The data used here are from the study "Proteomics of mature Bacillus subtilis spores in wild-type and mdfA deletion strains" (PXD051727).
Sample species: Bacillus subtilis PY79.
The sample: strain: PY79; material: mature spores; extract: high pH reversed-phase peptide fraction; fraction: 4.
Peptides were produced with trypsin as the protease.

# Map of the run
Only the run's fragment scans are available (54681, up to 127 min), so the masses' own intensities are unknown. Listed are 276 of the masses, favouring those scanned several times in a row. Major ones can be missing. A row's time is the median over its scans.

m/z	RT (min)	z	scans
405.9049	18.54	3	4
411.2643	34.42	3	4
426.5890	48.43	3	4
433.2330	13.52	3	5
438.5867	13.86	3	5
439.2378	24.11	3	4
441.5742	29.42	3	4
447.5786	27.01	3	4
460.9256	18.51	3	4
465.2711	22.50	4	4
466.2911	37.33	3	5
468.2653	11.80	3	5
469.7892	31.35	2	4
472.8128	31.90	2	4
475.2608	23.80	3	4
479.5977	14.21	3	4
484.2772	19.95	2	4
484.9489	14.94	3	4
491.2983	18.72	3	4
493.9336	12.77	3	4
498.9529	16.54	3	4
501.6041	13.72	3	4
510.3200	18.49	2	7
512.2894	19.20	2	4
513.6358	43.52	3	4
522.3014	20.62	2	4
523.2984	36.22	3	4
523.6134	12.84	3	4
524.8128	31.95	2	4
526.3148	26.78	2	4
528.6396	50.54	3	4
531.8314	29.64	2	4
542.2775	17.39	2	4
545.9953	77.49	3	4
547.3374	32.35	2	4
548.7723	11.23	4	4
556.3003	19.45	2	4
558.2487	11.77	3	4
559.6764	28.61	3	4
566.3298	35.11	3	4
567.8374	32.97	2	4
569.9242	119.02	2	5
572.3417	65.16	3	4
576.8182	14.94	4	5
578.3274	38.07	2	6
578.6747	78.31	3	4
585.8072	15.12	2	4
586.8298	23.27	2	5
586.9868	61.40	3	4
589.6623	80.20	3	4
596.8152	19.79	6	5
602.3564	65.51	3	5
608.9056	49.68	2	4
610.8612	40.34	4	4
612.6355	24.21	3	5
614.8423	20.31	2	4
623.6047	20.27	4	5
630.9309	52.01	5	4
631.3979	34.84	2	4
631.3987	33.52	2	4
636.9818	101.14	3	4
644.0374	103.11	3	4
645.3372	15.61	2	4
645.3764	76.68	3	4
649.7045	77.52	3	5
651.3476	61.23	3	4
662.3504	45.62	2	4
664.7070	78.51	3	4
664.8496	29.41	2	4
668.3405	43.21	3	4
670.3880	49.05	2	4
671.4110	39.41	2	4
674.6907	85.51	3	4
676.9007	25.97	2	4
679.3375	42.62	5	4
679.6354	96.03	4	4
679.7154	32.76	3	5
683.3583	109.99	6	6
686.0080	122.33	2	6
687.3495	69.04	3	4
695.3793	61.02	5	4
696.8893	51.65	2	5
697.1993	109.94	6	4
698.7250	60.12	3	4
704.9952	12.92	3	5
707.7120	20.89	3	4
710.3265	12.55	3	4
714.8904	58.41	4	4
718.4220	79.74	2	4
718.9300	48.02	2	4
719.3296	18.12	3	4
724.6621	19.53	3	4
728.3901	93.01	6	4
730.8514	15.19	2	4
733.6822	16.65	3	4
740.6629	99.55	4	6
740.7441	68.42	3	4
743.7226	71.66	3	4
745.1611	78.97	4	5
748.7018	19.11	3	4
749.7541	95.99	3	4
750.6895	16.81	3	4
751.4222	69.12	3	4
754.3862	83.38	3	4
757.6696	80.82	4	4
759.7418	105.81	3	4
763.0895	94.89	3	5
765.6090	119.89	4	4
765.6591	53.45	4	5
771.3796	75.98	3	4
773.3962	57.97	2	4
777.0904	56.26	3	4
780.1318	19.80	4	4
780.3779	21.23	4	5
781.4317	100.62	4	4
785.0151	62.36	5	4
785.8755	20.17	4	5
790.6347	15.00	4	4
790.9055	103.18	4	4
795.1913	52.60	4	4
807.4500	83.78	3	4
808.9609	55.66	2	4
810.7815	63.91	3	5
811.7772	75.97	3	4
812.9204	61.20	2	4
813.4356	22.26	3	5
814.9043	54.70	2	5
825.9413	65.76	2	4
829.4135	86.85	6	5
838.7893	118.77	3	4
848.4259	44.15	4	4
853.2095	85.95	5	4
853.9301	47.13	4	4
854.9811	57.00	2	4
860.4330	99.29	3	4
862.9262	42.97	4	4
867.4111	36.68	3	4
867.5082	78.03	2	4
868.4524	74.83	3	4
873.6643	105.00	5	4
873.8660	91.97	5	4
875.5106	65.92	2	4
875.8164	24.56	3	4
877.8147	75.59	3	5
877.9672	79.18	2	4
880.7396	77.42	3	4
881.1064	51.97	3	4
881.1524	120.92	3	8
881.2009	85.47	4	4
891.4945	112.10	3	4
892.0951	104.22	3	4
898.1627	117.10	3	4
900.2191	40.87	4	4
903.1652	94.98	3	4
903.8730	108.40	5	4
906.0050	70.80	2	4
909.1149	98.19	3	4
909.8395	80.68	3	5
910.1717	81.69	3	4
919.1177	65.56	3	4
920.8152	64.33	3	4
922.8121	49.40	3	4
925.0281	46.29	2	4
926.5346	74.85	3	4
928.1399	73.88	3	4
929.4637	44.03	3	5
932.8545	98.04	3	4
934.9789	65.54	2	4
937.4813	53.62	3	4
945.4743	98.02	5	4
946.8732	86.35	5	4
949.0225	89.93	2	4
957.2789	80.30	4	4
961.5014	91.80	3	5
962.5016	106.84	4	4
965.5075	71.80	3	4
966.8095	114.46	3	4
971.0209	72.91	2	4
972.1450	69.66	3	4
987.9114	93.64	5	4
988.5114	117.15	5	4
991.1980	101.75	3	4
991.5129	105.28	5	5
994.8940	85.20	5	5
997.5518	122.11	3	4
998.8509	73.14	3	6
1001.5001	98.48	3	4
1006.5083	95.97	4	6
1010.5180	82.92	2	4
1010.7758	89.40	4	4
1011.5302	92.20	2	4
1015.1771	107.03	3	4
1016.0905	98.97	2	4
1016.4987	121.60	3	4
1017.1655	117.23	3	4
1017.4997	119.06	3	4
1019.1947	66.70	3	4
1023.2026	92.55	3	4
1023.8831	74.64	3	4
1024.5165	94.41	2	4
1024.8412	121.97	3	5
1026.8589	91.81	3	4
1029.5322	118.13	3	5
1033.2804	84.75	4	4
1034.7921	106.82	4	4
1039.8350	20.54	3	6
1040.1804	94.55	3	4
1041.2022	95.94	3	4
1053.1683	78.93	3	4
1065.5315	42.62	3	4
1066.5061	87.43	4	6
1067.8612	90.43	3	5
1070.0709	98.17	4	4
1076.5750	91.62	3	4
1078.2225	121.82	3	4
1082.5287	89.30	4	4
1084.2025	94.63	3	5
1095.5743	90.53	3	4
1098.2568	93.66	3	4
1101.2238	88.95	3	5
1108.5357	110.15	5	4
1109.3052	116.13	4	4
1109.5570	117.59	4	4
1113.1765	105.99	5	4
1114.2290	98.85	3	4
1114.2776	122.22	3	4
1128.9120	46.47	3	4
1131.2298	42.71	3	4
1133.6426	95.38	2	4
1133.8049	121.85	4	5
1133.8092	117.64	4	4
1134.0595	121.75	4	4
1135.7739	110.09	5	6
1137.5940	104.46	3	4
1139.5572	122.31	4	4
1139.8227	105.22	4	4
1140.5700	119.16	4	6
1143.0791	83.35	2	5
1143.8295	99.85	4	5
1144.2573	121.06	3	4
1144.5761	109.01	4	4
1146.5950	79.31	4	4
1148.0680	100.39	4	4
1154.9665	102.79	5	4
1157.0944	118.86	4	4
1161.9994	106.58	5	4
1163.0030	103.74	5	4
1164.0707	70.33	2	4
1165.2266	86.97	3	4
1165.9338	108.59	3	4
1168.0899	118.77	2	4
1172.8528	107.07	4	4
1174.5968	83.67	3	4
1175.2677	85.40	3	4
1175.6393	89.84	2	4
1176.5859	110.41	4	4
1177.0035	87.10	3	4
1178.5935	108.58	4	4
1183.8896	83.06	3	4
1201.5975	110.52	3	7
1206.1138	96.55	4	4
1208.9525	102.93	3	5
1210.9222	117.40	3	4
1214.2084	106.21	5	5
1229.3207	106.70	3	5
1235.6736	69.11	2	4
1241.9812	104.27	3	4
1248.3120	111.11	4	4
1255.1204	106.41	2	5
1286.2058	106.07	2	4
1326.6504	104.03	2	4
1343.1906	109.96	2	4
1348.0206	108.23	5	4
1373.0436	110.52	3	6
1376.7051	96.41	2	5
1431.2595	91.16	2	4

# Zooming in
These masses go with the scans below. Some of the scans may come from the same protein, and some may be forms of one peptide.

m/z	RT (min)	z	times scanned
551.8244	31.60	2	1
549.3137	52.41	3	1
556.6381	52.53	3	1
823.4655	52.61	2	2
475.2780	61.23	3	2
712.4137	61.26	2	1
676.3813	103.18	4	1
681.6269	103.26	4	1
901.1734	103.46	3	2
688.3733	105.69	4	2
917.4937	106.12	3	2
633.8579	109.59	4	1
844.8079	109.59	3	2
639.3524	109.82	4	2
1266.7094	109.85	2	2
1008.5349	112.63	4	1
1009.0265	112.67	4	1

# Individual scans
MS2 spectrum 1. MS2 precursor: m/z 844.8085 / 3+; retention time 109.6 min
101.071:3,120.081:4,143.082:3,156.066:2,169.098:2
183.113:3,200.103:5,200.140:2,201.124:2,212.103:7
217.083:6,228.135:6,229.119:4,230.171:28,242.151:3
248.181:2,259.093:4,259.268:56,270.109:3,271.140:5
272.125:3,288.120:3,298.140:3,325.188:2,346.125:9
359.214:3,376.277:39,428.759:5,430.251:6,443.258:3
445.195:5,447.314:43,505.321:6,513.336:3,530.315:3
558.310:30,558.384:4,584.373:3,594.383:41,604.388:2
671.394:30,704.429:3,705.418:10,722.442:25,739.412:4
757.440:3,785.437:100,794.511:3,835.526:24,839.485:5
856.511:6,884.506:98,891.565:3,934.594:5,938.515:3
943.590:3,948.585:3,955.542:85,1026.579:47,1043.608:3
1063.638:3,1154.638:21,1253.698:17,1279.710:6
Suggested sequence: (tmt)-EAQLNVAAQVSEEVLQFAK(tmt)
Assignment confidence: 99%
Source protein: D-3-phosphoglycerate dehydrogenase (serA, P35136)
Ions assigned:
- immonium Q, 101.071
- immonium F, 120.081
- int(AA), 143.082
- int(AQ), 200.103
- int(LN-CO), 200.140
- int(EV-CO), 201.124
- int(SE), 217.083
- int(LN), 228.135
- int(EV), 229.119
- tag ion, 230.171
- int(QL), 242.151
- int(EE), 259.093
- int(AAQ), 271.140
- int(SEE), 346.125
- b1, 359.214
- y1, 376.277
- b2, 430.251
- int(VSEE), 445.195
- y2, 447.314
- a3, 530.315
- b3, 558.310
- y3, 594.383
- b4, 671.394
- y4-H2O, 704.429
- y4-NH3, 705.418
- y4, 722.442
- a5, 757.440
- b5, 785.437
- y5, 835.526
- a6, 856.511
- b6, 884.506
- y6, 934.594
- b7-NH3, 938.515
- b7, 955.542
- b8, 1026.579
- y7, 1063.638
- b9, 1154.638
- b10, 1253.698
- y9, 1279.710

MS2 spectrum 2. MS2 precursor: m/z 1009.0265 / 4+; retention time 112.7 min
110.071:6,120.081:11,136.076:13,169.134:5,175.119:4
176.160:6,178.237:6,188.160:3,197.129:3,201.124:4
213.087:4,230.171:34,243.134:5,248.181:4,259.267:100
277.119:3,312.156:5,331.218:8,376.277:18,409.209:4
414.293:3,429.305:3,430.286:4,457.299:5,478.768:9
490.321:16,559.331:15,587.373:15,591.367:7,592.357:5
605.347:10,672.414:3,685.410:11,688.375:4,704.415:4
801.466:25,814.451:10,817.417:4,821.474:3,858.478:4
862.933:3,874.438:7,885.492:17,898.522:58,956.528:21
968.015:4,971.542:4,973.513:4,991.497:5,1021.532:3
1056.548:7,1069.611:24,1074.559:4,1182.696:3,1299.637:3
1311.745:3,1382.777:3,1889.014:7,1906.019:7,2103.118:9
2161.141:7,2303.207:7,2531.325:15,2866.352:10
Suggested sequence: (tmt)-GGIIDEAALLEALEN(deam)GHVAGAALDVFEVEPPVDNK(tmt) via the M+1 peak
Assignment confidence: 90%
Source protein: D-3-phosphoglycerate dehydrogenase (serA, P35136)
Ions assigned:
- immonium H, 110.071
- immonium F, 120.081
- int(PV-CO), 169.134
- int(PV), 197.129
- tag ion, 230.171
- int(LE), 243.134
- int(FE), 277.119
- int(PVD), 312.156
- y1, 376.277
- int(PPVD), 409.209
- a3, 429.305
- b3, 457.299
- y2, 490.321
- y3, 605.347
- b5, 685.410
- y4, 704.415
- y5, 801.466
- b6, 814.451
- b7, 885.492
- y6, 898.522
- b8, 956.528
- b9, 1069.611
- b10, 1182.696
- b11, 1311.745
- b12, 1382.777
- b20, 2161.141
- b22, 2303.207
- b24, 2531.325

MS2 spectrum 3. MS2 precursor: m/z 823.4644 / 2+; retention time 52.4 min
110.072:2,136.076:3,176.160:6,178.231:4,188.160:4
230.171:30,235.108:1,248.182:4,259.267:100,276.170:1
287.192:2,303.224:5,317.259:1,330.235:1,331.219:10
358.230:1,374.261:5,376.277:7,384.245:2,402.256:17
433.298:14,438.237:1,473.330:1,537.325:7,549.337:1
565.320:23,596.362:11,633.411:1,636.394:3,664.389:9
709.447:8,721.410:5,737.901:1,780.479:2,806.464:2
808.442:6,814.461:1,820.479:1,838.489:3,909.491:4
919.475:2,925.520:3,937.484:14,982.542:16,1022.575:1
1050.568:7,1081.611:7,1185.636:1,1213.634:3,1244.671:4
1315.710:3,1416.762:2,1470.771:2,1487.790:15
Suggested sequence: (tmt)-TAYVGSELYGK(tmt)
Assignment confidence: 99%
Source protein: D-3-phosphoglycerate dehydrogenase (serA, P35136)
Ions assigned:
- immonium Y, 136.076
- tag ion, 230.171
- int(AY), 235.108
- a1, 303.224
- b1, 331.219
- a2, 374.261
- y1, 376.277
- b2-H2O, 384.245
- b2, 402.256
- y2, 433.298
- a3, 537.325
- b3, 565.320
- y3, 596.362
- a4, 636.394
- b4, 664.389
- y4, 709.447
- b5, 721.410
- b6, 808.442
- parent-H2O++, 814.461
- y5-H2O, 820.479
- y5, 838.489
- a7, 909.491
- b7-H2O, 919.475
- y6, 925.520
- b7, 937.484
- y7, 982.542
- a8, 1022.575
- b8, 1050.568
- y8, 1081.611
- a9, 1185.636
- b9, 1213.634
- y9, 1244.671
- y10, 1315.710

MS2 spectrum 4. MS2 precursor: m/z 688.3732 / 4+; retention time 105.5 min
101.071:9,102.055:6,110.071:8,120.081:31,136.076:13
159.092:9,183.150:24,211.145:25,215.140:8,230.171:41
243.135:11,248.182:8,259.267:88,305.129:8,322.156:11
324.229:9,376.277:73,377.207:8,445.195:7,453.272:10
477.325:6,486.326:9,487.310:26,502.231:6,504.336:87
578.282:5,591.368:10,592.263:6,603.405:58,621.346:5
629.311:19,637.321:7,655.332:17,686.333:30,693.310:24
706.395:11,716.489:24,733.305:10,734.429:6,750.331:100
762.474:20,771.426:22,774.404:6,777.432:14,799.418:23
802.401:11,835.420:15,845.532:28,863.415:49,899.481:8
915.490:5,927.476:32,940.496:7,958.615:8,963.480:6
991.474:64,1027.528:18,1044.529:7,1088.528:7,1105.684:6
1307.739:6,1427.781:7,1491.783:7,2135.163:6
Suggested sequence: (tmt)-M(ox)SNDGLQPLIESDFIEIVQK(tmt)
Assignment confidence: 99%
Source protein: D-3-phosphoglycerate dehydrogenase (serA, P35136)
Ions assigned:
- immonium Q, 101.071
- immonium E, 102.055
- immonium F, 120.081
- int(PL-CO), 183.150
- int(PL), 211.145
- int(IE-CO), 215.140
- tag ion, 230.171
- int(IE), 243.135
- int(PLI), 324.229
- y1, 376.277
- b1, 377.207
- int(IESD), 445.195
- int(PLIE), 453.272
- y2-H2O, 486.326
- y2-NH3, 487.310
- y2, 504.336
- b3, 578.282
- y3, 603.405
- b4-CH4SO, 629.311
- int(PLIESD), 655.332
- b5-CH4SO, 686.333
- b4, 693.310
- y4, 716.489
- b5-NH3, 733.305
- b5, 750.331
- b6-CH4SO, 799.418
- a6, 835.420
- y5, 845.532
- b6, 863.415
- b7-CH4SO, 927.476
- y6, 958.615
- a7, 963.480
- b7, 991.474
- b8, 1088.528
- y7, 1105.684
- y9, 1307.739

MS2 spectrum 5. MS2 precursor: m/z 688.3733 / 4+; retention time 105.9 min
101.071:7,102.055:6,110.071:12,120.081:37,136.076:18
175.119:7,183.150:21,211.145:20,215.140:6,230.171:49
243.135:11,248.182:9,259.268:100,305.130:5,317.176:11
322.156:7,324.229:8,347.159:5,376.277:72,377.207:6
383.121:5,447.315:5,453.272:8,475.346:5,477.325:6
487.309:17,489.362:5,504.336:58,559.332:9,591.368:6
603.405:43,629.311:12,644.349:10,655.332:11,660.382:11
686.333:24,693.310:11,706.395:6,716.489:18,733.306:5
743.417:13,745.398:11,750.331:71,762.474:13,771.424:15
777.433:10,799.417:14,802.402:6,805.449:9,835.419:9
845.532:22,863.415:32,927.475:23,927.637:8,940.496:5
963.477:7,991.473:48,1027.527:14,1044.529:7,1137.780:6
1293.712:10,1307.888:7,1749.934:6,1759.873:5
The same precursor as scan 4 and at about the same time. Recurring here: scan 4's b5, b6, b7, y1, y2, y3, y4 and y5.
Suggested sequence: (tmt)-M(ox)SNDGLQPLIESDFIEIVQK(tmt)
Assignment confidence: 99%
Source protein: D-3-phosphoglycerate dehydrogenase (serA, P35136)
Ions assigned:
- immonium Q, 101.071
- immonium E, 102.055
- immonium F, 120.081
- int(PL-CO), 183.150
- int(PL), 211.145
- int(IE-CO), 215.140
- tag ion, 230.171
- int(IE), 243.135
- int(PLI), 324.229
- y1, 376.277
- b1, 377.207
- int(PLIE), 453.272
- y2-NH3, 487.309
- y2, 504.336
- y3, 603.405
- b4-CH4SO, 629.311
- int(PLIESD), 655.332
- b5-CH4SO, 686.333
- b4, 693.310
- y4, 716.489
- b5-NH3, 733.306
- b5, 750.331
- b6-CH4SO, 799.417
- a6, 835.419
- y5, 845.532
- b6, 863.415
- b7-CH4SO, 927.475
- a7, 963.477
- b7, 991.473

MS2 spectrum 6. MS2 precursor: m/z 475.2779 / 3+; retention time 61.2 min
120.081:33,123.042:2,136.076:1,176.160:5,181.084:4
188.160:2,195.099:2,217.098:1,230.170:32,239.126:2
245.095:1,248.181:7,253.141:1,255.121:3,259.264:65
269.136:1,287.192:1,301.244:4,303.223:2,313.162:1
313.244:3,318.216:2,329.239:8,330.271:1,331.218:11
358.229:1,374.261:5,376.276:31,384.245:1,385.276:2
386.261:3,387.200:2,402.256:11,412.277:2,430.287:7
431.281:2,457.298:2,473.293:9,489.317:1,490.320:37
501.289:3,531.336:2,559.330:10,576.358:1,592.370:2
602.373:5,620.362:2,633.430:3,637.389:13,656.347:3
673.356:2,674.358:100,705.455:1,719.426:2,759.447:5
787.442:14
Suggested sequence: (tmt)-VTEDLFNK(tmt)
Assignment confidence: 99%
Source protein: D-3-phosphoglycerate dehydrogenase (serA, P35136)
Ions assigned:
- immonium F, 120.081
- tag ion, 230.170
- a1, 301.244
- b1, 329.239
- y1, 376.276
- b2-H2O, 412.277
- b2, 430.287
- y2-NH3, 473.293
- y2, 490.320
- a3, 531.336
- b3, 559.330
- y3-NH3, 620.362
- y3, 637.389
- b4-H2O, 656.347
- b4, 674.358
- a5, 759.447
- b5, 787.442

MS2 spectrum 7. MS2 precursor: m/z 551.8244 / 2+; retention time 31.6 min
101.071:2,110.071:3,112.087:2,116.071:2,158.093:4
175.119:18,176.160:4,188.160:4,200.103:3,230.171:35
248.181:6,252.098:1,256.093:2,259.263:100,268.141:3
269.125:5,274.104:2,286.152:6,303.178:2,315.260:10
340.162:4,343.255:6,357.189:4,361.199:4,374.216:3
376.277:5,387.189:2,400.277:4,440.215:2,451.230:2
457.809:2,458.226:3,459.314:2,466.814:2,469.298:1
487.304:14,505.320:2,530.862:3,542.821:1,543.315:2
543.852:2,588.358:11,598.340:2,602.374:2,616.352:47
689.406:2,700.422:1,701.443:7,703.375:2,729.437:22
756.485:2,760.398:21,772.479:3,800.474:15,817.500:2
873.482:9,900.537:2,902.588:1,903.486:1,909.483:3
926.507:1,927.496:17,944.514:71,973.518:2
Suggested sequence: (tmt)-IGSEIAQR
Assignment confidence: 99%
Source protein: D-3-phosphoglycerate dehydrogenase (serA, P35136)
Ions assigned:
- immonium Q, 101.071
- immonium R-NH3, 112.087
- y1-NH3, 158.093
- y1, 175.119
- tag ion, 230.171
- int(GSE-H2O), 256.093
- int(GSE), 274.104
- y2-NH3, 286.152
- y2, 303.178
- a1, 315.260
- b1, 343.255
- y3-NH3, 357.189
- y3, 374.216
- int(GSEI), 387.189
- b2, 400.277
- a3, 459.314
- b3-H2O, 469.298
- parent-H2O++, 542.821
- parent-NH3++, 543.315
- a4, 588.358
- b4-H2O, 598.340
- b4, 616.352
- a5, 701.443
- y6, 703.375
- b5, 729.437
- y7, 760.398
- a6, 772.479
- b6, 800.474

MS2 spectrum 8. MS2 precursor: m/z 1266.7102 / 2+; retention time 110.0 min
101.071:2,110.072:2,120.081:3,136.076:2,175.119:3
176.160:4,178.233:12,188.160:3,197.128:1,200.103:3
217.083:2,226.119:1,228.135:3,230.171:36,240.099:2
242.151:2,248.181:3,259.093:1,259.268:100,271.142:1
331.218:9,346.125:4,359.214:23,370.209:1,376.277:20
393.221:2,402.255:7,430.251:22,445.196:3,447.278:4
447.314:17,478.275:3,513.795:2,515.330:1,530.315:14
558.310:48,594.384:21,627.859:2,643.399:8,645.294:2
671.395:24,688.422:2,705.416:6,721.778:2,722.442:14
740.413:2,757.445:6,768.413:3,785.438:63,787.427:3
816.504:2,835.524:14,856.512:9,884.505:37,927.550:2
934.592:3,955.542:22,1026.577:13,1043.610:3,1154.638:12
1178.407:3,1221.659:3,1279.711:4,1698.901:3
The same neutral mass as scan 1, in a different charge state and at about the same time. Shared peaks include that scan's b9, y1, y2, y3, y4, y5, y6 and y9.
Suggested sequence: (tmt)-EAQLNVAAQVSEEVLQFAK(tmt)
Assignment confidence: 99%
Source protein: D-3-phosphoglycerate dehydrogenase (serA, P35136)
Ions assigned:
- immonium Q, 101.071
- immonium F, 120.081
- int(AQ), 200.103
- int(SE), 217.083
- int(LN), 228.135
- tag ion, 230.171
- int(QL), 242.151
- int(EE), 259.093
- int(AAQ), 271.142
- a1, 331.218
- int(SEE), 346.125
- b1, 359.214
- int(VAAQ), 370.209
- y1, 376.277
- a2, 402.255
- b2, 430.251
- int(VSEE), 445.196
- y2, 447.314
- a3, 530.315
- b3, 558.310
- y3, 594.384
- a4, 643.399
- b4, 671.395
- y4-NH3, 705.416
- y4, 722.442
- a5, 757.445
- b5-NH3, 768.413
- b5, 785.438
- y5, 835.524
- a6, 856.512
- b6, 884.505
- a7, 927.550
- y6, 934.592
- b7, 955.542
- b8, 1026.577
- b9, 1154.638
- y9, 1279.711

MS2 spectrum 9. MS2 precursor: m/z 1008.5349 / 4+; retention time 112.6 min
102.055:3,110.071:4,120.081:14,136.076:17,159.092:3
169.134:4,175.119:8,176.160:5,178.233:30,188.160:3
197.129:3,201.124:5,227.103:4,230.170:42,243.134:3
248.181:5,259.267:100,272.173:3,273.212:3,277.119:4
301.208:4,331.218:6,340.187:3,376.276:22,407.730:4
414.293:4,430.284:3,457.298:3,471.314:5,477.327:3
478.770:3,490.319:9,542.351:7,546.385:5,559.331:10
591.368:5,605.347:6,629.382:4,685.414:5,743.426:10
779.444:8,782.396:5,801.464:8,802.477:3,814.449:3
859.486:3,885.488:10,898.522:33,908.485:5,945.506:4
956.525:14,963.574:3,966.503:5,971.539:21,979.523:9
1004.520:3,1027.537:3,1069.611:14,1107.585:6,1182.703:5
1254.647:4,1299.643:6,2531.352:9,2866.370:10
Suggested sequence: (tmt)-GGIIDEAALLEALENGHVAGAALDVFEVEPPVDNK(tmt)
Assignment confidence: 90%
Source protein: D-3-phosphoglycerate dehydrogenase (serA, P35136)
Ions assigned:
- immonium E, 102.055
- immonium H, 110.071
- immonium F, 120.081
- tag ion, 230.170
- y1, 376.276
- b3, 457.298
- y2, 490.319
- y3, 605.347
- b5, 685.414
- y5, 801.464
- b6, 814.449
- b7, 885.488
- y6, 898.522
- b8, 956.525
- b9, 1069.611
- b21-NH3++, 1107.585
- b10, 1182.703

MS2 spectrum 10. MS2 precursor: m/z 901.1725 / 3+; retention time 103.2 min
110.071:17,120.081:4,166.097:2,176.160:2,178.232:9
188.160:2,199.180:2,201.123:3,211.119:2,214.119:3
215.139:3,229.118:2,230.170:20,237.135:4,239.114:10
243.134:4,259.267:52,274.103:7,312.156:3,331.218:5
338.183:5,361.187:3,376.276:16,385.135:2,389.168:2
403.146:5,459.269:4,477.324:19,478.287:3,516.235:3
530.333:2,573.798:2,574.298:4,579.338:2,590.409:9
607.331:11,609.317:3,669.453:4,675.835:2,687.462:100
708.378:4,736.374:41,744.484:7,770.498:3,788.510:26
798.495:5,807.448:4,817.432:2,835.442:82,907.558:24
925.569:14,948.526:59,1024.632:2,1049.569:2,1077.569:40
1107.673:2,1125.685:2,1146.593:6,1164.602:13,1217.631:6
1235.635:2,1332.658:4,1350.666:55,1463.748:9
Suggested sequence: (tmt)-TFEEVLESADIITVHTPLTK(tmt)
Assignment confidence: 99%
Source protein: D-3-phosphoglycerate dehydrogenase (serA, P35136)
Ions assigned:
- immonium H, 110.071
- immonium F, 120.081
- int(TV), 201.123
- int(HT-CO), 211.119
- int(IT), 215.139
- int(EV), 229.118
- tag ion, 230.170
- int(VH), 237.135
- int(HT), 239.114
- int(LE), 243.134
- int(SAD), 274.103
- b1, 331.218
- int(TVH), 338.183
- y1, 376.276
- int(ESAD), 403.146
- y2, 477.324
- b2, 478.287
- a3, 579.338
- y3, 590.409
- b3, 607.331
- y4-H2O, 669.453
- y4, 687.462
- a4, 708.378
- b4, 736.374
- y5-H2O, 770.498
- y5, 788.510
- a5, 807.448
- b5-H2O, 817.432
- b5, 835.442
- y6-H2O, 907.558
- y6, 925.569
- b6, 948.526
- y7, 1024.632
- a7, 1049.569
- b7, 1077.569
- y8-H2O, 1107.673
- y8, 1125.685
- b8-H2O, 1146.593
- b8, 1164.602
- b9-H2O, 1217.631
- b9, 1235.635
- b10-H2O, 1332.658
- b10, 1350.666
- b11, 1463.748

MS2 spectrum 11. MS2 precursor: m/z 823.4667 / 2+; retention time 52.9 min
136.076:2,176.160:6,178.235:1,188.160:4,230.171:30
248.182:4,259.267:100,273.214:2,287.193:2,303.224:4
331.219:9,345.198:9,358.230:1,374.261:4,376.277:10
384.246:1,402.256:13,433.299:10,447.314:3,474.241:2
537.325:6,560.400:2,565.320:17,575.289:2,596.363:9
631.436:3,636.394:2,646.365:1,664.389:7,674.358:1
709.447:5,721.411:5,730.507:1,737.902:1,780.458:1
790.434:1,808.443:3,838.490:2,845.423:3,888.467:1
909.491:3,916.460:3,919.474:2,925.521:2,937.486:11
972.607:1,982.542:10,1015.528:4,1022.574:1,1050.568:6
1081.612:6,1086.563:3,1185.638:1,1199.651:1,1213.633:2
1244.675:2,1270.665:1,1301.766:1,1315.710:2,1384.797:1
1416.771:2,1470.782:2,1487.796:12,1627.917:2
Same precursor as scan 3. Recurring here: that scan's y3, y4, y5, y6, y7, y8, y9 and y10.
Suggested sequence: (tmt)-TAYVGSELYGK(tmt)
Assignment confidence: 99%
Source protein: D-3-phosphoglycerate dehydrogenase (serA, P35136)
Ions assigned:
- immonium Y, 136.076
- tag ion, 230.171
- a1, 303.224
- b1, 331.219
- a2, 374.261
- y1, 376.277
- b2-H2O, 384.246
- b2, 402.256
- y2, 433.299
- a3, 537.325
- b3, 565.320
- y3, 596.363
- a4, 636.394
- b4, 664.389
- y4, 709.447
- b5, 721.411
- b6-H2O, 790.434
- b6, 808.443
- y5, 838.490
- a7, 909.491
- b7-H2O, 919.474
- y6, 925.521
- b7, 937.486
- y7, 982.542
- a8, 1022.574
- b8, 1050.568
- y8, 1081.612
- a9, 1185.638
- b9, 1213.633
- y9, 1244.675
- b10, 1270.665
- y10, 1315.710

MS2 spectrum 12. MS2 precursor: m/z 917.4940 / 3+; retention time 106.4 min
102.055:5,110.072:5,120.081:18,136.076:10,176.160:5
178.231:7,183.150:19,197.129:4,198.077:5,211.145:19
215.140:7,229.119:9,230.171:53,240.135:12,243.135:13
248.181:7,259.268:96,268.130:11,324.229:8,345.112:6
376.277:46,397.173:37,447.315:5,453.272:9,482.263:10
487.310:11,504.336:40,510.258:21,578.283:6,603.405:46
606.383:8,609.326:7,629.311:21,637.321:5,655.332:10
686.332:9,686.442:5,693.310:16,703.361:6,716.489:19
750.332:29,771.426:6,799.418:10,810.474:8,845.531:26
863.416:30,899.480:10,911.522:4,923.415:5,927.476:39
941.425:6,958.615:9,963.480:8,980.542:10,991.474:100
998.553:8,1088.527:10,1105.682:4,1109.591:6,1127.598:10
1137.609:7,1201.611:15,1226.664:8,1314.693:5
The same neutral mass as scan 4, at another charge. Recurring here: scan 4's b8, y1, y2, y3, y4, y5, y6 and y7.
Suggested sequence: (tmt)-M(ox)SNDGLQPLIESDFIEIVQK(tmt)
Assignment confidence: 99%
Source protein: D-3-phosphoglycerate dehydrogenase (serA, P35136)
Ions assigned:
- immonium E, 102.055
- immonium F, 120.081
- int(PL-CO), 183.150
- int(PL), 211.145
- int(IE-CO), 215.140
- tag ion, 230.171
- int(IE), 243.135
- int(PLI), 324.229
- y1, 376.277
- int(PLIE), 453.272
- y2-NH3, 487.310
- y2, 504.336
- b3, 578.283
- y3, 603.405
- b4-CH4SO, 629.311
- int(PLIESD), 655.332
- b5-CH4SO, 686.332
- b4, 693.310
- y4, 716.489
- b5, 750.332
- b6-CH4SO, 799.418
- y5, 845.531
- b6, 863.416
- b7-CH4SO, 927.476
- y6, 958.615
- a7, 963.480
- b7, 991.474
- b8, 1088.527
- y7, 1105.682
- b9-CH4SO, 1137.609
- b9, 1201.611
- b10, 1314.693

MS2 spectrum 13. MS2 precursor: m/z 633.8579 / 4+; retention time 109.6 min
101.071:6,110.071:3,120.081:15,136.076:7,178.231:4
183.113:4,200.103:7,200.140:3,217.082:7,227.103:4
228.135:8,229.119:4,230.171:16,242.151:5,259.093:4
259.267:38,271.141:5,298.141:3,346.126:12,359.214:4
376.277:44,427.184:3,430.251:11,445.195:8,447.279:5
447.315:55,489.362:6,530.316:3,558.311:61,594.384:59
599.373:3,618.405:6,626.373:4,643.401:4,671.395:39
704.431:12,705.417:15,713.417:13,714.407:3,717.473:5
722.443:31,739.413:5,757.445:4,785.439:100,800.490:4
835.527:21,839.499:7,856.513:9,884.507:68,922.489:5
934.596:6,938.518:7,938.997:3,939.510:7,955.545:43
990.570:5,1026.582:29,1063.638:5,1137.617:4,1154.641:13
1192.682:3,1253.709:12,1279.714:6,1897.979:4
Same neutral mass as scan 1, in a different charge state and at about the same time. Recurring here: scan 1's y1, y2, y3, y4, y5, y6, y7 and y9.
Suggested sequence: (tmt)-EAQLNVAAQVSEEVLQFAK(tmt)
Assignment confidence: 99%
Source protein: D-3-phosphoglycerate dehydrogenase (serA, P35136)
Ions assigned:
- immonium Q, 101.071
- immonium F, 120.081
- int(AQ), 200.103
- int(LN-CO), 200.140
- int(SE), 217.082
- int(LN), 228.135
- int(EV), 229.119
- tag ion, 230.171
- int(QL), 242.151
- int(EE), 259.093
- int(AAQ), 271.141
- int(SEE), 346.126
- b1, 359.214
- y1, 376.277
- b2, 430.251
- int(VSEE), 445.195
- y2, 447.315
- a3, 530.316
- b3, 558.311
- y3, 594.384
- a4, 643.401
- b4, 671.395
- y4-H2O, 704.431
- y4-NH3, 705.417
- y4, 722.443
- a5, 757.445
- b5, 785.439
- y5, 835.527
- a6, 856.513
- b6, 884.507
- y6, 934.596
- b7-NH3, 938.518
- b7, 955.545
- b8, 1026.582
- y7, 1063.638
- b9-NH3, 1137.617
- b9, 1154.641
- y8, 1192.682
- b10, 1253.709
- y9, 1279.714

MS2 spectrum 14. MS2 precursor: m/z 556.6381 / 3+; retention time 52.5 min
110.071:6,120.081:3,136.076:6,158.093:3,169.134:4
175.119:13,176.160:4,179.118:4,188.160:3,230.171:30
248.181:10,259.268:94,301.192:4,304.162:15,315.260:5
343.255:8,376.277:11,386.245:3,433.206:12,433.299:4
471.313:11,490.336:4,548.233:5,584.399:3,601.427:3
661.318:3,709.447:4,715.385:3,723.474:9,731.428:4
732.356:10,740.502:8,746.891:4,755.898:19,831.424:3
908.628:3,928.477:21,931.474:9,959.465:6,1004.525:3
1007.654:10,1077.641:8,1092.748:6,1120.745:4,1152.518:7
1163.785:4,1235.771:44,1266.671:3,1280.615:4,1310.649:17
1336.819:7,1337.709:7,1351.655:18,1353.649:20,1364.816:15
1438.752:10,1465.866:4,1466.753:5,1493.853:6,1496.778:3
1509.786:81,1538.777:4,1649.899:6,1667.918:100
Suggested sequence: (tmt)-TAYVGSELYGK(tmt) and a sodium ion in place of a proton (+21.982 Da), position not fixed by the fragments
Assignment confidence: 40%
Could also be: other, 60%
Source protein: D-3-phosphoglycerate dehydrogenase (serA, P35136), if the peptide is right
Ions assigned:
- immonium Y, 136.076
- tag ion, 230.171
- y1, 376.277
- y2, 433.299
- y4, 709.447
- a7, 931.474
- b7, 959.465
- y7, 1004.525
- parent, 1667.918

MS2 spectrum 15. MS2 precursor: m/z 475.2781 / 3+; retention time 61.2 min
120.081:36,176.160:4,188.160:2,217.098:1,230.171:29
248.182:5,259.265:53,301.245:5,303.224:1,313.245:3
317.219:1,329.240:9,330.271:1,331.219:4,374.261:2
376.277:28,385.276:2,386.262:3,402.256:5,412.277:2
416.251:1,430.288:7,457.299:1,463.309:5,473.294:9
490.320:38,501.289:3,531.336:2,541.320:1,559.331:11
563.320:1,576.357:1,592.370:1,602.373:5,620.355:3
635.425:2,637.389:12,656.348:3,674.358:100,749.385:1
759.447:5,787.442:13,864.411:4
The same precursor as scan 6 and at about the same time. Recurring here: that scan's b1, b2, b3, b4, b5, y1, y2 and y3.
Suggested sequence: (tmt)-VTEDLFNK(tmt)
Assignment confidence: 99%
Source protein: D-3-phosphoglycerate dehydrogenase (serA, P35136)
Ions assigned:
- immonium F, 120.081
- tag ion, 230.171
- a1, 301.245
- b1, 329.240
- y1, 376.277
- b2-H2O, 412.277
- b2, 430.288
- y2-NH3, 473.294
- y2, 490.320
- a3, 531.336
- b3-H2O, 541.320
- b3, 559.331
- y3, 637.389
- b4-H2O, 656.348
- b4, 674.358
- a5, 759.447
- b5, 787.442

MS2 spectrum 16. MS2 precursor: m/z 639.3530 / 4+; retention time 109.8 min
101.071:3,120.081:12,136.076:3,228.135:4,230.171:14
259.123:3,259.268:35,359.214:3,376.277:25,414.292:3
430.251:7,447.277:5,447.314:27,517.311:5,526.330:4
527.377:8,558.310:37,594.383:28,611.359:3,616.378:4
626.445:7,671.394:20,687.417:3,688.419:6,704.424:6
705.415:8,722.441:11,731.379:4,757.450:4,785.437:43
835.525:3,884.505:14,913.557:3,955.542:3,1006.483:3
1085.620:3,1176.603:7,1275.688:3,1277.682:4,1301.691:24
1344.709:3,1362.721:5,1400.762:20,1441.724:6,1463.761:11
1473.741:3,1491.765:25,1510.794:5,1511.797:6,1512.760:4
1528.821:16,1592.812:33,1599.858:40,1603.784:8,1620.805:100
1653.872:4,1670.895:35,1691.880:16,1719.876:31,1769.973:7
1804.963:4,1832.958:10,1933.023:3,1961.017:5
Relative to scan 8, this peptide measures about 21.98 Da heavier. Recurring here: scan 8's b5, b6, b7, y1, y2, y3, y4 and y5. Shifted by that mass: that scan's y9 to 1301.691.
Suggested sequence: (tmt)-EAQLNVAAQVSEEVLQFAK(tmt) with a sodium ion in place of a proton (+21.982 Da) (unlocalised)
Assignment confidence: 90%
Source protein: D-3-phosphoglycerate dehydrogenase (serA, P35136)
Ions assigned:
- immonium Q, 101.071
- immonium F, 120.081
- int(LN), 228.135
- tag ion, 230.171
- b1, 359.214
- y1, 376.277
- b2, 430.251
- y2, 447.314
- b3, 558.310
- y3, 594.383
- b4, 671.394
- y4-NH3, 705.415
- y4, 722.441
- b5, 785.437
- y5, 835.525
- b6, 884.505
- b7, 955.542
- y9, 1301.691
- y10, 1400.762
- a12, 1463.761
- b12-H2O, 1473.741
- b12, 1491.765
- y11-NH3, 1511.797
- y11, 1528.821
- a13, 1592.812
- y12, 1599.858
- b13-NH3, 1603.784
- b13, 1620.805
- y13-NH3, 1653.872
- y13, 1670.895
- a14, 1691.880
- b14, 1719.876
- y14, 1769.973
- a15, 1804.963
- b15, 1832.958
- a16, 1933.023
- b16, 1961.017

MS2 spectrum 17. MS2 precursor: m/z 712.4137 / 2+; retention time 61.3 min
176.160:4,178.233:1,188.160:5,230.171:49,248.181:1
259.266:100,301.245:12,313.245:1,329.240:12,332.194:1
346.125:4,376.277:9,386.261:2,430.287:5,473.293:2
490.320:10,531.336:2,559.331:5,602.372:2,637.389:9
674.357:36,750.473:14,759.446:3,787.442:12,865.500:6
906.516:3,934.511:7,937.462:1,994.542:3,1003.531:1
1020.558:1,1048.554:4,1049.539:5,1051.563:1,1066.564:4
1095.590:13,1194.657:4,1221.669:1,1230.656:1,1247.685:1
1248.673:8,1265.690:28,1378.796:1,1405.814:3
Same neutral mass as scan 15, in a different charge state and at about the same time. Shared peaks include scan 15's b1, b2, b3, b4, b5, y1, y2 and y3.
Suggested sequence: (tmt)-VTEDLFNK(tmt)
Assignment confidence: 99%
Source protein: D-3-phosphoglycerate dehydrogenase (serA, P35136)
Ions assigned:
- tag ion, 230.171
- a1, 301.245
- b1, 329.240
- int(TED), 346.125
- y1, 376.277
- b2, 430.287
- y2-NH3, 473.293
- y2, 490.320
- a3, 531.336
- b3, 559.331
- y3, 637.389
- b4, 674.357
- y4, 750.473
- a5, 759.446
- b5, 787.442
- y5, 865.500
- a6, 906.516
- b6, 934.511
- y6, 994.542
- a7, 1020.558
- b7, 1048.554
- y7, 1095.590

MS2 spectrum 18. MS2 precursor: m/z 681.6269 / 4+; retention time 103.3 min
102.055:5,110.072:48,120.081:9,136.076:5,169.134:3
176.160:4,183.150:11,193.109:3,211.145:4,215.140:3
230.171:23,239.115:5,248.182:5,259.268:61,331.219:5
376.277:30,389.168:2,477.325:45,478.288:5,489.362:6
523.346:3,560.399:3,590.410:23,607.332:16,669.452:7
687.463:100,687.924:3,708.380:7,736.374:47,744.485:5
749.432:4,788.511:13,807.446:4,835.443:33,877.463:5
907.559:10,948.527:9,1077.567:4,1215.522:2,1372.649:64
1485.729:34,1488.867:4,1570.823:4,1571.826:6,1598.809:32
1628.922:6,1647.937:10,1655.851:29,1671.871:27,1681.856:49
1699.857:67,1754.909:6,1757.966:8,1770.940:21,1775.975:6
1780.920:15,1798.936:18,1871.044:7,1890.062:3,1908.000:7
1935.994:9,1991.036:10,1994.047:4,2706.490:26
Relative to scan 10, the neutral mass is about 21.98 Da heavier. Recurring here: that scan's b5, b6, b7, y1, y2, y3, y4 and y5. Shifted by that mass: that scan's b10 to 1372.649, b11 to 1485.729.
Suggested sequence: (tmt)-TFEEVLESADIITVHTPLTK(tmt) and a sodium ion in place of a proton (+21.982 Da), position not fixed by the fragments
Assignment confidence: 90%
Source protein: D-3-phosphoglycerate dehydrogenase (serA, P35136)
Ions assigned:
- immonium E, 102.055
- immonium H, 110.072
- immonium F, 120.081
- int(PL-CO), 183.150
- int(PL), 211.145
- int(IT), 215.140
- tag ion, 230.171
- int(HT), 239.115
- b1, 331.219
- y1, 376.277
- y2, 477.325
- b2, 478.288
- y3, 590.410
- b3, 607.332
- y4-H2O, 669.452
- y4, 687.463
- a4, 708.380
- b4, 736.374
- y5, 788.511
- a5, 807.446
- b5, 835.443
- y6-H2O, 907.559
- b6, 948.527
- b7, 1077.567
- b10, 1372.649
- b11, 1485.729
- y11, 1488.867
- a12, 1570.823
- a12 isotope, 1571.826
- b12, 1598.809
- y13-H2O, 1628.922
- a13, 1671.871
- b13-H2O, 1681.856
- b13, 1699.857
- y14-H2O, 1757.966
- a14, 1770.940
- y14, 1775.975
- b14-H2O, 1780.920
- b14, 1798.936
- y15-H2O, 1871.044
- a15, 1908.000
- b15, 1935.994

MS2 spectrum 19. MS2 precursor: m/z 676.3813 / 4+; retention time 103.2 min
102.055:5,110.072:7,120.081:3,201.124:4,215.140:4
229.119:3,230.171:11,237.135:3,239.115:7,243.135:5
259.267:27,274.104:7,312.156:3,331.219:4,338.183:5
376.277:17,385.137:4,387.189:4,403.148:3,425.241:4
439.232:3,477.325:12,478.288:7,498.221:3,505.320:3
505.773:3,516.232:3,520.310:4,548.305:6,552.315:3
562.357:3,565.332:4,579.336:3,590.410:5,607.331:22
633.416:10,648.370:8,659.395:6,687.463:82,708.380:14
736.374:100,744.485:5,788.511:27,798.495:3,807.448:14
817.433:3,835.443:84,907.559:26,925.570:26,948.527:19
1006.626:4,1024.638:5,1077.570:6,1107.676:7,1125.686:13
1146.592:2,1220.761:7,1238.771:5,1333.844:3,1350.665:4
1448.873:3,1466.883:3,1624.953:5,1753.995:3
Suggested sequence: (tmt)-TFEEVLESADIITVHTPLTK(tmt) via the M+1 peak
Assignment confidence: 99%
Source protein: D-3-phosphoglycerate dehydrogenase (serA, P35136)
Ions assigned:
- immonium E, 102.055
- immonium H, 110.072
- immonium F, 120.081
- int(TV), 201.124
- int(IT), 215.140
- int(EV), 229.119
- tag ion, 230.171
- int(VH), 237.135
- int(HT), 239.115
- int(LE), 243.135
- int(SAD), 274.104
- b1, 331.219
- int(TVH), 338.183
- y1, 376.277
- int(SADI), 387.189
- int(ESAD), 403.148
- int(TVHT), 439.232
- y2, 477.325
- b2, 478.288
- a3, 579.336
- y3, 590.410
- b3, 607.331
- y4, 687.463
- a4, 708.380
- b4, 736.374
- y5, 788.511
- a5, 807.448
- b5-H2O, 817.433
- b5, 835.443
- y6-H2O, 907.559
- y6, 925.570
- b6, 948.527
- y7-H2O, 1006.626
- y7, 1024.638
- b7, 1077.570
- y8-H2O, 1107.676
- y8, 1125.686
- b8-H2O, 1146.592
- y9-H2O, 1220.761
- y9, 1238.771
- y10-H2O, 1333.844
- b10, 1350.665
- y11-H2O, 1448.873
- y11, 1466.883
- y13, 1624.953
- y14, 1753.995

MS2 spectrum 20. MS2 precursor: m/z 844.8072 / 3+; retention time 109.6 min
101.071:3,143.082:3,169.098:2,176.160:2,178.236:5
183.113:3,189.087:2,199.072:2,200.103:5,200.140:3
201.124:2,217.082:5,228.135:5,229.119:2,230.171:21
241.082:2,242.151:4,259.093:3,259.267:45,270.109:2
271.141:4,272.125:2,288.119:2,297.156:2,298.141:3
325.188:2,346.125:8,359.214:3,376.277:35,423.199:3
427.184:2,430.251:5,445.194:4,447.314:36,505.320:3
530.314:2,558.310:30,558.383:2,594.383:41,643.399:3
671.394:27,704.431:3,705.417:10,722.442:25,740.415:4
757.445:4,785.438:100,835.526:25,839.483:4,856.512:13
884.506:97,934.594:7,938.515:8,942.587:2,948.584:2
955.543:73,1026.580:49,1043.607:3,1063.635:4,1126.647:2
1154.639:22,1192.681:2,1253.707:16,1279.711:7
Same neutral mass as scan 13, at another charge and at about the same time. Recurring here: scan 13's y2, y3, y4, y5, y6, y7, y8 and y9.
Suggested sequence: (tmt)-EAQLNVAAQVSEEVLQFAK(tmt)
Assignment confidence: 99%
Source protein: D-3-phosphoglycerate dehydrogenase (serA, P35136)
Ions assigned:
- immonium Q, 101.071
- int(AA), 143.082
- int(SE-CO), 189.087
- int(SE-H2O), 199.072
- int(AQ), 200.103
- int(LN-CO), 200.140
- int(EV-CO), 201.124
- int(SE), 217.082
- int(LN), 228.135
- int(EV), 229.119
- tag ion, 230.171
- int(EE-H2O), 241.082
- int(QL), 242.151
- int(EE), 259.093
- int(AAQ), 271.141
- int(SEE), 346.125
- b1, 359.214
- y1, 376.277
- b2, 430.251
- int(VSEE), 445.194
- y2, 447.314
- a3, 530.314
- b3, 558.310
- y3, 594.383
- a4, 643.399
- b4, 671.394
- y4-H2O, 704.431
- y4-NH3, 705.417
- y4, 722.442
- a5, 757.445
- b5, 785.438
- y5, 835.526
- a6, 856.512
- b6, 884.506
- y6, 934.594
- b7-NH3, 938.515
- b7, 955.543
- b8, 1026.580
- y7, 1063.635
- a9, 1126.647
- b9, 1154.639
- y8, 1192.681
- b10, 1253.707
- y9, 1279.711

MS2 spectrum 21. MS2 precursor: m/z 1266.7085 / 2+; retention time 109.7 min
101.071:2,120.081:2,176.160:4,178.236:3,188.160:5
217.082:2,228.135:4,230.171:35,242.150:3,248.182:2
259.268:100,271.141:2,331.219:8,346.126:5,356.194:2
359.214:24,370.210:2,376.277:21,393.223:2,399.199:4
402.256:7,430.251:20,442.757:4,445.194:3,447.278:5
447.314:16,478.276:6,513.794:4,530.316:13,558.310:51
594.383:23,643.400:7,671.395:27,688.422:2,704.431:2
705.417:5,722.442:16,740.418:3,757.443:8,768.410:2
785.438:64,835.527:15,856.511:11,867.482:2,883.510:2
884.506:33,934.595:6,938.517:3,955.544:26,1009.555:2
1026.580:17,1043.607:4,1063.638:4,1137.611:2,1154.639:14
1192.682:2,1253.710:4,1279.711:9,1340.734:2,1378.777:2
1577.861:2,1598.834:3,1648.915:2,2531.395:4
The same neutral mass as scan 13, in a different charge state and at about the same time. Shared peaks include scan 13's y2, y3, y4, y5, y6, y7, y8 and y9.
Suggested sequence: (tmt)-EAQLNVAAQVSEEVLQFAK(tmt)
Assignment confidence: 99%
Source protein: D-3-phosphoglycerate dehydrogenase (serA, P35136)
Ions assigned:
- immonium Q, 101.071
- immonium F, 120.081
- int(SE), 217.082
- int(LN), 228.135
- tag ion, 230.171
- int(QL), 242.150
- int(AAQ), 271.141
- a1, 331.219
- int(SEE), 346.126
- int(QLN), 356.194
- b1, 359.214
- int(VAAQ), 370.210
- y1, 376.277
- a2, 402.256
- b2, 430.251
- int(VSEE), 445.194
- y2, 447.314
- a3, 530.316
- b3, 558.310
- y3, 594.383
- a4, 643.400
- b4, 671.395
- y4-H2O, 704.431
- y4-NH3, 705.417
- y4, 722.442
- a5, 757.443
- b5-NH3, 768.410
- b5, 785.438
- y5, 835.527
- a6, 856.511
- b6-NH3, 867.482
- b6, 884.506
- y6, 934.595
- b7-NH3, 938.517
- b7, 955.544
- b8-NH3, 1009.555
- b8, 1026.580
- y7, 1063.638
- b9-NH3, 1137.611
- b9, 1154.639
- y8, 1192.682
- b10, 1253.710
- y9, 1279.711
- b11, 1340.734
- y10, 1378.777
- b13, 1598.834
- y13, 1648.915

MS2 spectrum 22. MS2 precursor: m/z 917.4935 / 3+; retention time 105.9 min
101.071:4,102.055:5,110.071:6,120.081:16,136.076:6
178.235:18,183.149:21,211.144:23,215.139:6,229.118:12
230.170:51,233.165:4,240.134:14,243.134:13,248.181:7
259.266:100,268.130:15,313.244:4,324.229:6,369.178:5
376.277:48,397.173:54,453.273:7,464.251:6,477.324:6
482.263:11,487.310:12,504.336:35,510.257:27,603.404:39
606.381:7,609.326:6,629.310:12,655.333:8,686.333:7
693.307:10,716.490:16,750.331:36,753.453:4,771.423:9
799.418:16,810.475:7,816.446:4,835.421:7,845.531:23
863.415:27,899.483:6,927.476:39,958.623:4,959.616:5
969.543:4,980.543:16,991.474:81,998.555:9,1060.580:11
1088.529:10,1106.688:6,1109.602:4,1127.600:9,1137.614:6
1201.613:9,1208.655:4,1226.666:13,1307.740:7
Same precursor as scan 12. The peaks in common include scan 12's b8, b9, y1, y2, y3, y4, y5 and y6.
Suggested sequence: (tmt)-M(ox)SNDGLQPLIESDFIEIVQK(tmt)
Assignment confidence: 99%
Source protein: D-3-phosphoglycerate dehydrogenase (serA, P35136)
Ions assigned:
- immonium Q, 101.071
- immonium E, 102.055
- immonium F, 120.081
- tag ion, 230.170
- int(PLI), 324.229
- y1, 376.277
- int(PLIE), 453.273
- y2-NH3, 487.310
- y2, 504.336
- y3, 603.404
- b4-CH4SO, 629.310
- int(PLIESD), 655.333
- b5-CH4SO, 686.333
- b4, 693.307
- y4, 716.490
- b5, 750.331
- b6-CH4SO, 799.418
- a6, 835.421
- y5, 845.531
- b6, 863.415
- b7-CH4SO, 927.476
- y6, 958.623
- b7, 991.474
- b8, 1088.529
- b9-CH4SO, 1137.614
- b9, 1201.613
- y9, 1307.740

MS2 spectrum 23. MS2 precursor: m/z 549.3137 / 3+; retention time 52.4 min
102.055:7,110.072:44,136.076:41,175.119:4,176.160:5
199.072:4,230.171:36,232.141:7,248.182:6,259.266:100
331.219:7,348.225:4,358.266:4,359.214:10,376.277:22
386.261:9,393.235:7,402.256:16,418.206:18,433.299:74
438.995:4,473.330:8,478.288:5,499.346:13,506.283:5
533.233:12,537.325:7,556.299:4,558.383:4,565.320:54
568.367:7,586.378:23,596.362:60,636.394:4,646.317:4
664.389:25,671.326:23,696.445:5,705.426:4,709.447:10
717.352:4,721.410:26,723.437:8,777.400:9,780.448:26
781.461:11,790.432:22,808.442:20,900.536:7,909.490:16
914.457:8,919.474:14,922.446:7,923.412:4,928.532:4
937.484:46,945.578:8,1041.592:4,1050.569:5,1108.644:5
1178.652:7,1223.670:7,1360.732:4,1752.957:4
The same neutral mass as scan 11, at another charge and at about the same time. Shared peaks include that scan's b5, b6, b7, b8, y1, y2, y3 and y4.
Suggested sequence: (tmt)-TAYVGSELYGK(tmt)
Assignment confidence: 99%
Source protein: D-3-phosphoglycerate dehydrogenase (serA, P35136)
Ions assigned:
- immonium E, 102.055
- immonium Y, 136.076
- tag ion, 230.171
- b1, 331.219
- y1-H2O, 358.266
- y1, 376.277
- b2, 402.256
- y2, 433.299
- a3, 537.325
- b3, 565.320
- y3, 596.362
- a4, 636.394
- b4, 664.389
- y4, 709.447
- b5, 721.410
- a6, 780.448
- b6-H2O, 790.432
- b6, 808.442
- a7, 909.490
- b7-H2O, 919.474
- b7, 937.484
- b8, 1050.569
Probably mixed in: (tmt)-GVLSHGFALDGEGR (3+), giving y1 175.119, y2 232.141, b2 386.261, y4 418.206, b3 499.346, y5 533.233, b4 586.378, y6 646.317, y7 717.352, b5 723.437

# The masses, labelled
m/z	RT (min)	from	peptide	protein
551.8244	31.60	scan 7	(tmt)-IGSEIAQR	serA
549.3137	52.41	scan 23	(tmt)-TAYVGSELYGK(tmt)	serA
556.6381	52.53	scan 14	(tmt)-TAYVGSELYGK(tmt) plus a sodium ion in place of a proton (+21.982 Da), site not determined (only a guess)	serA, if the peptide is right
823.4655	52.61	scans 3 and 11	(tmt)-TAYVGSELYGK(tmt)	serA
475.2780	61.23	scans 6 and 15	(tmt)-VTEDLFNK(tmt)	serA
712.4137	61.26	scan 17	(tmt)-VTEDLFNK(tmt)	serA
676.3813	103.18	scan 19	(tmt)-TFEEVLESADIITVHTPLTK(tmt) via the M+1 peak	serA
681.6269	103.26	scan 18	(tmt)-TFEEVLESADIITVHTPLTK(tmt) and a sodium ion in place of a proton (+21.982 Da), position not fixed by the fragments	serA
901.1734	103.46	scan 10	(tmt)-TFEEVLESADIITVHTPLTK(tmt)	serA
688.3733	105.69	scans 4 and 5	(tmt)-M(ox)SNDGLQPLIESDFIEIVQK(tmt)	serA
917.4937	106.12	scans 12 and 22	(tmt)-M(ox)SNDGLQPLIESDFIEIVQK(tmt)	serA
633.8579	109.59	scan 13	(tmt)-EAQLNVAAQVSEEVLQFAK(tmt)	serA
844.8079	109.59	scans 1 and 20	(tmt)-EAQLNVAAQVSEEVLQFAK(tmt)	serA
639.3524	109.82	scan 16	(tmt)-EAQLNVAAQVSEEVLQFAK(tmt) with a sodium ion in place of a proton (+21.982 Da); the site is not settled	serA
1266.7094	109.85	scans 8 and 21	(tmt)-EAQLNVAAQVSEEVLQFAK(tmt)	serA
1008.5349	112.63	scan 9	(tmt)-GGIIDEAALLEALENGHVAGAALDVFEVEPPVDNK(tmt)	serA
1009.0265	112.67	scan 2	(tmt)-GGIIDEAALLEALEN(deam)GHVAGAALDVFEVEPPVDNK(tmt) via the M+1 peak	serA

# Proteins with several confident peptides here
- Scans 1, 2, 3, 4, 5, 6, 7, 8, 9, 10, 11, 12, 13, 15, 16, 17, 18, 19, 20, 21, 22 and 23: 7 peptides of D-3-phosphoglycerate dehydrogenase (serA, P35136). These scans cover residues 10-29, 52-59, 129-139, 149-156, 185-204, 230-264 and 283-301 of its 525 residues. Scan 14 may belong here too.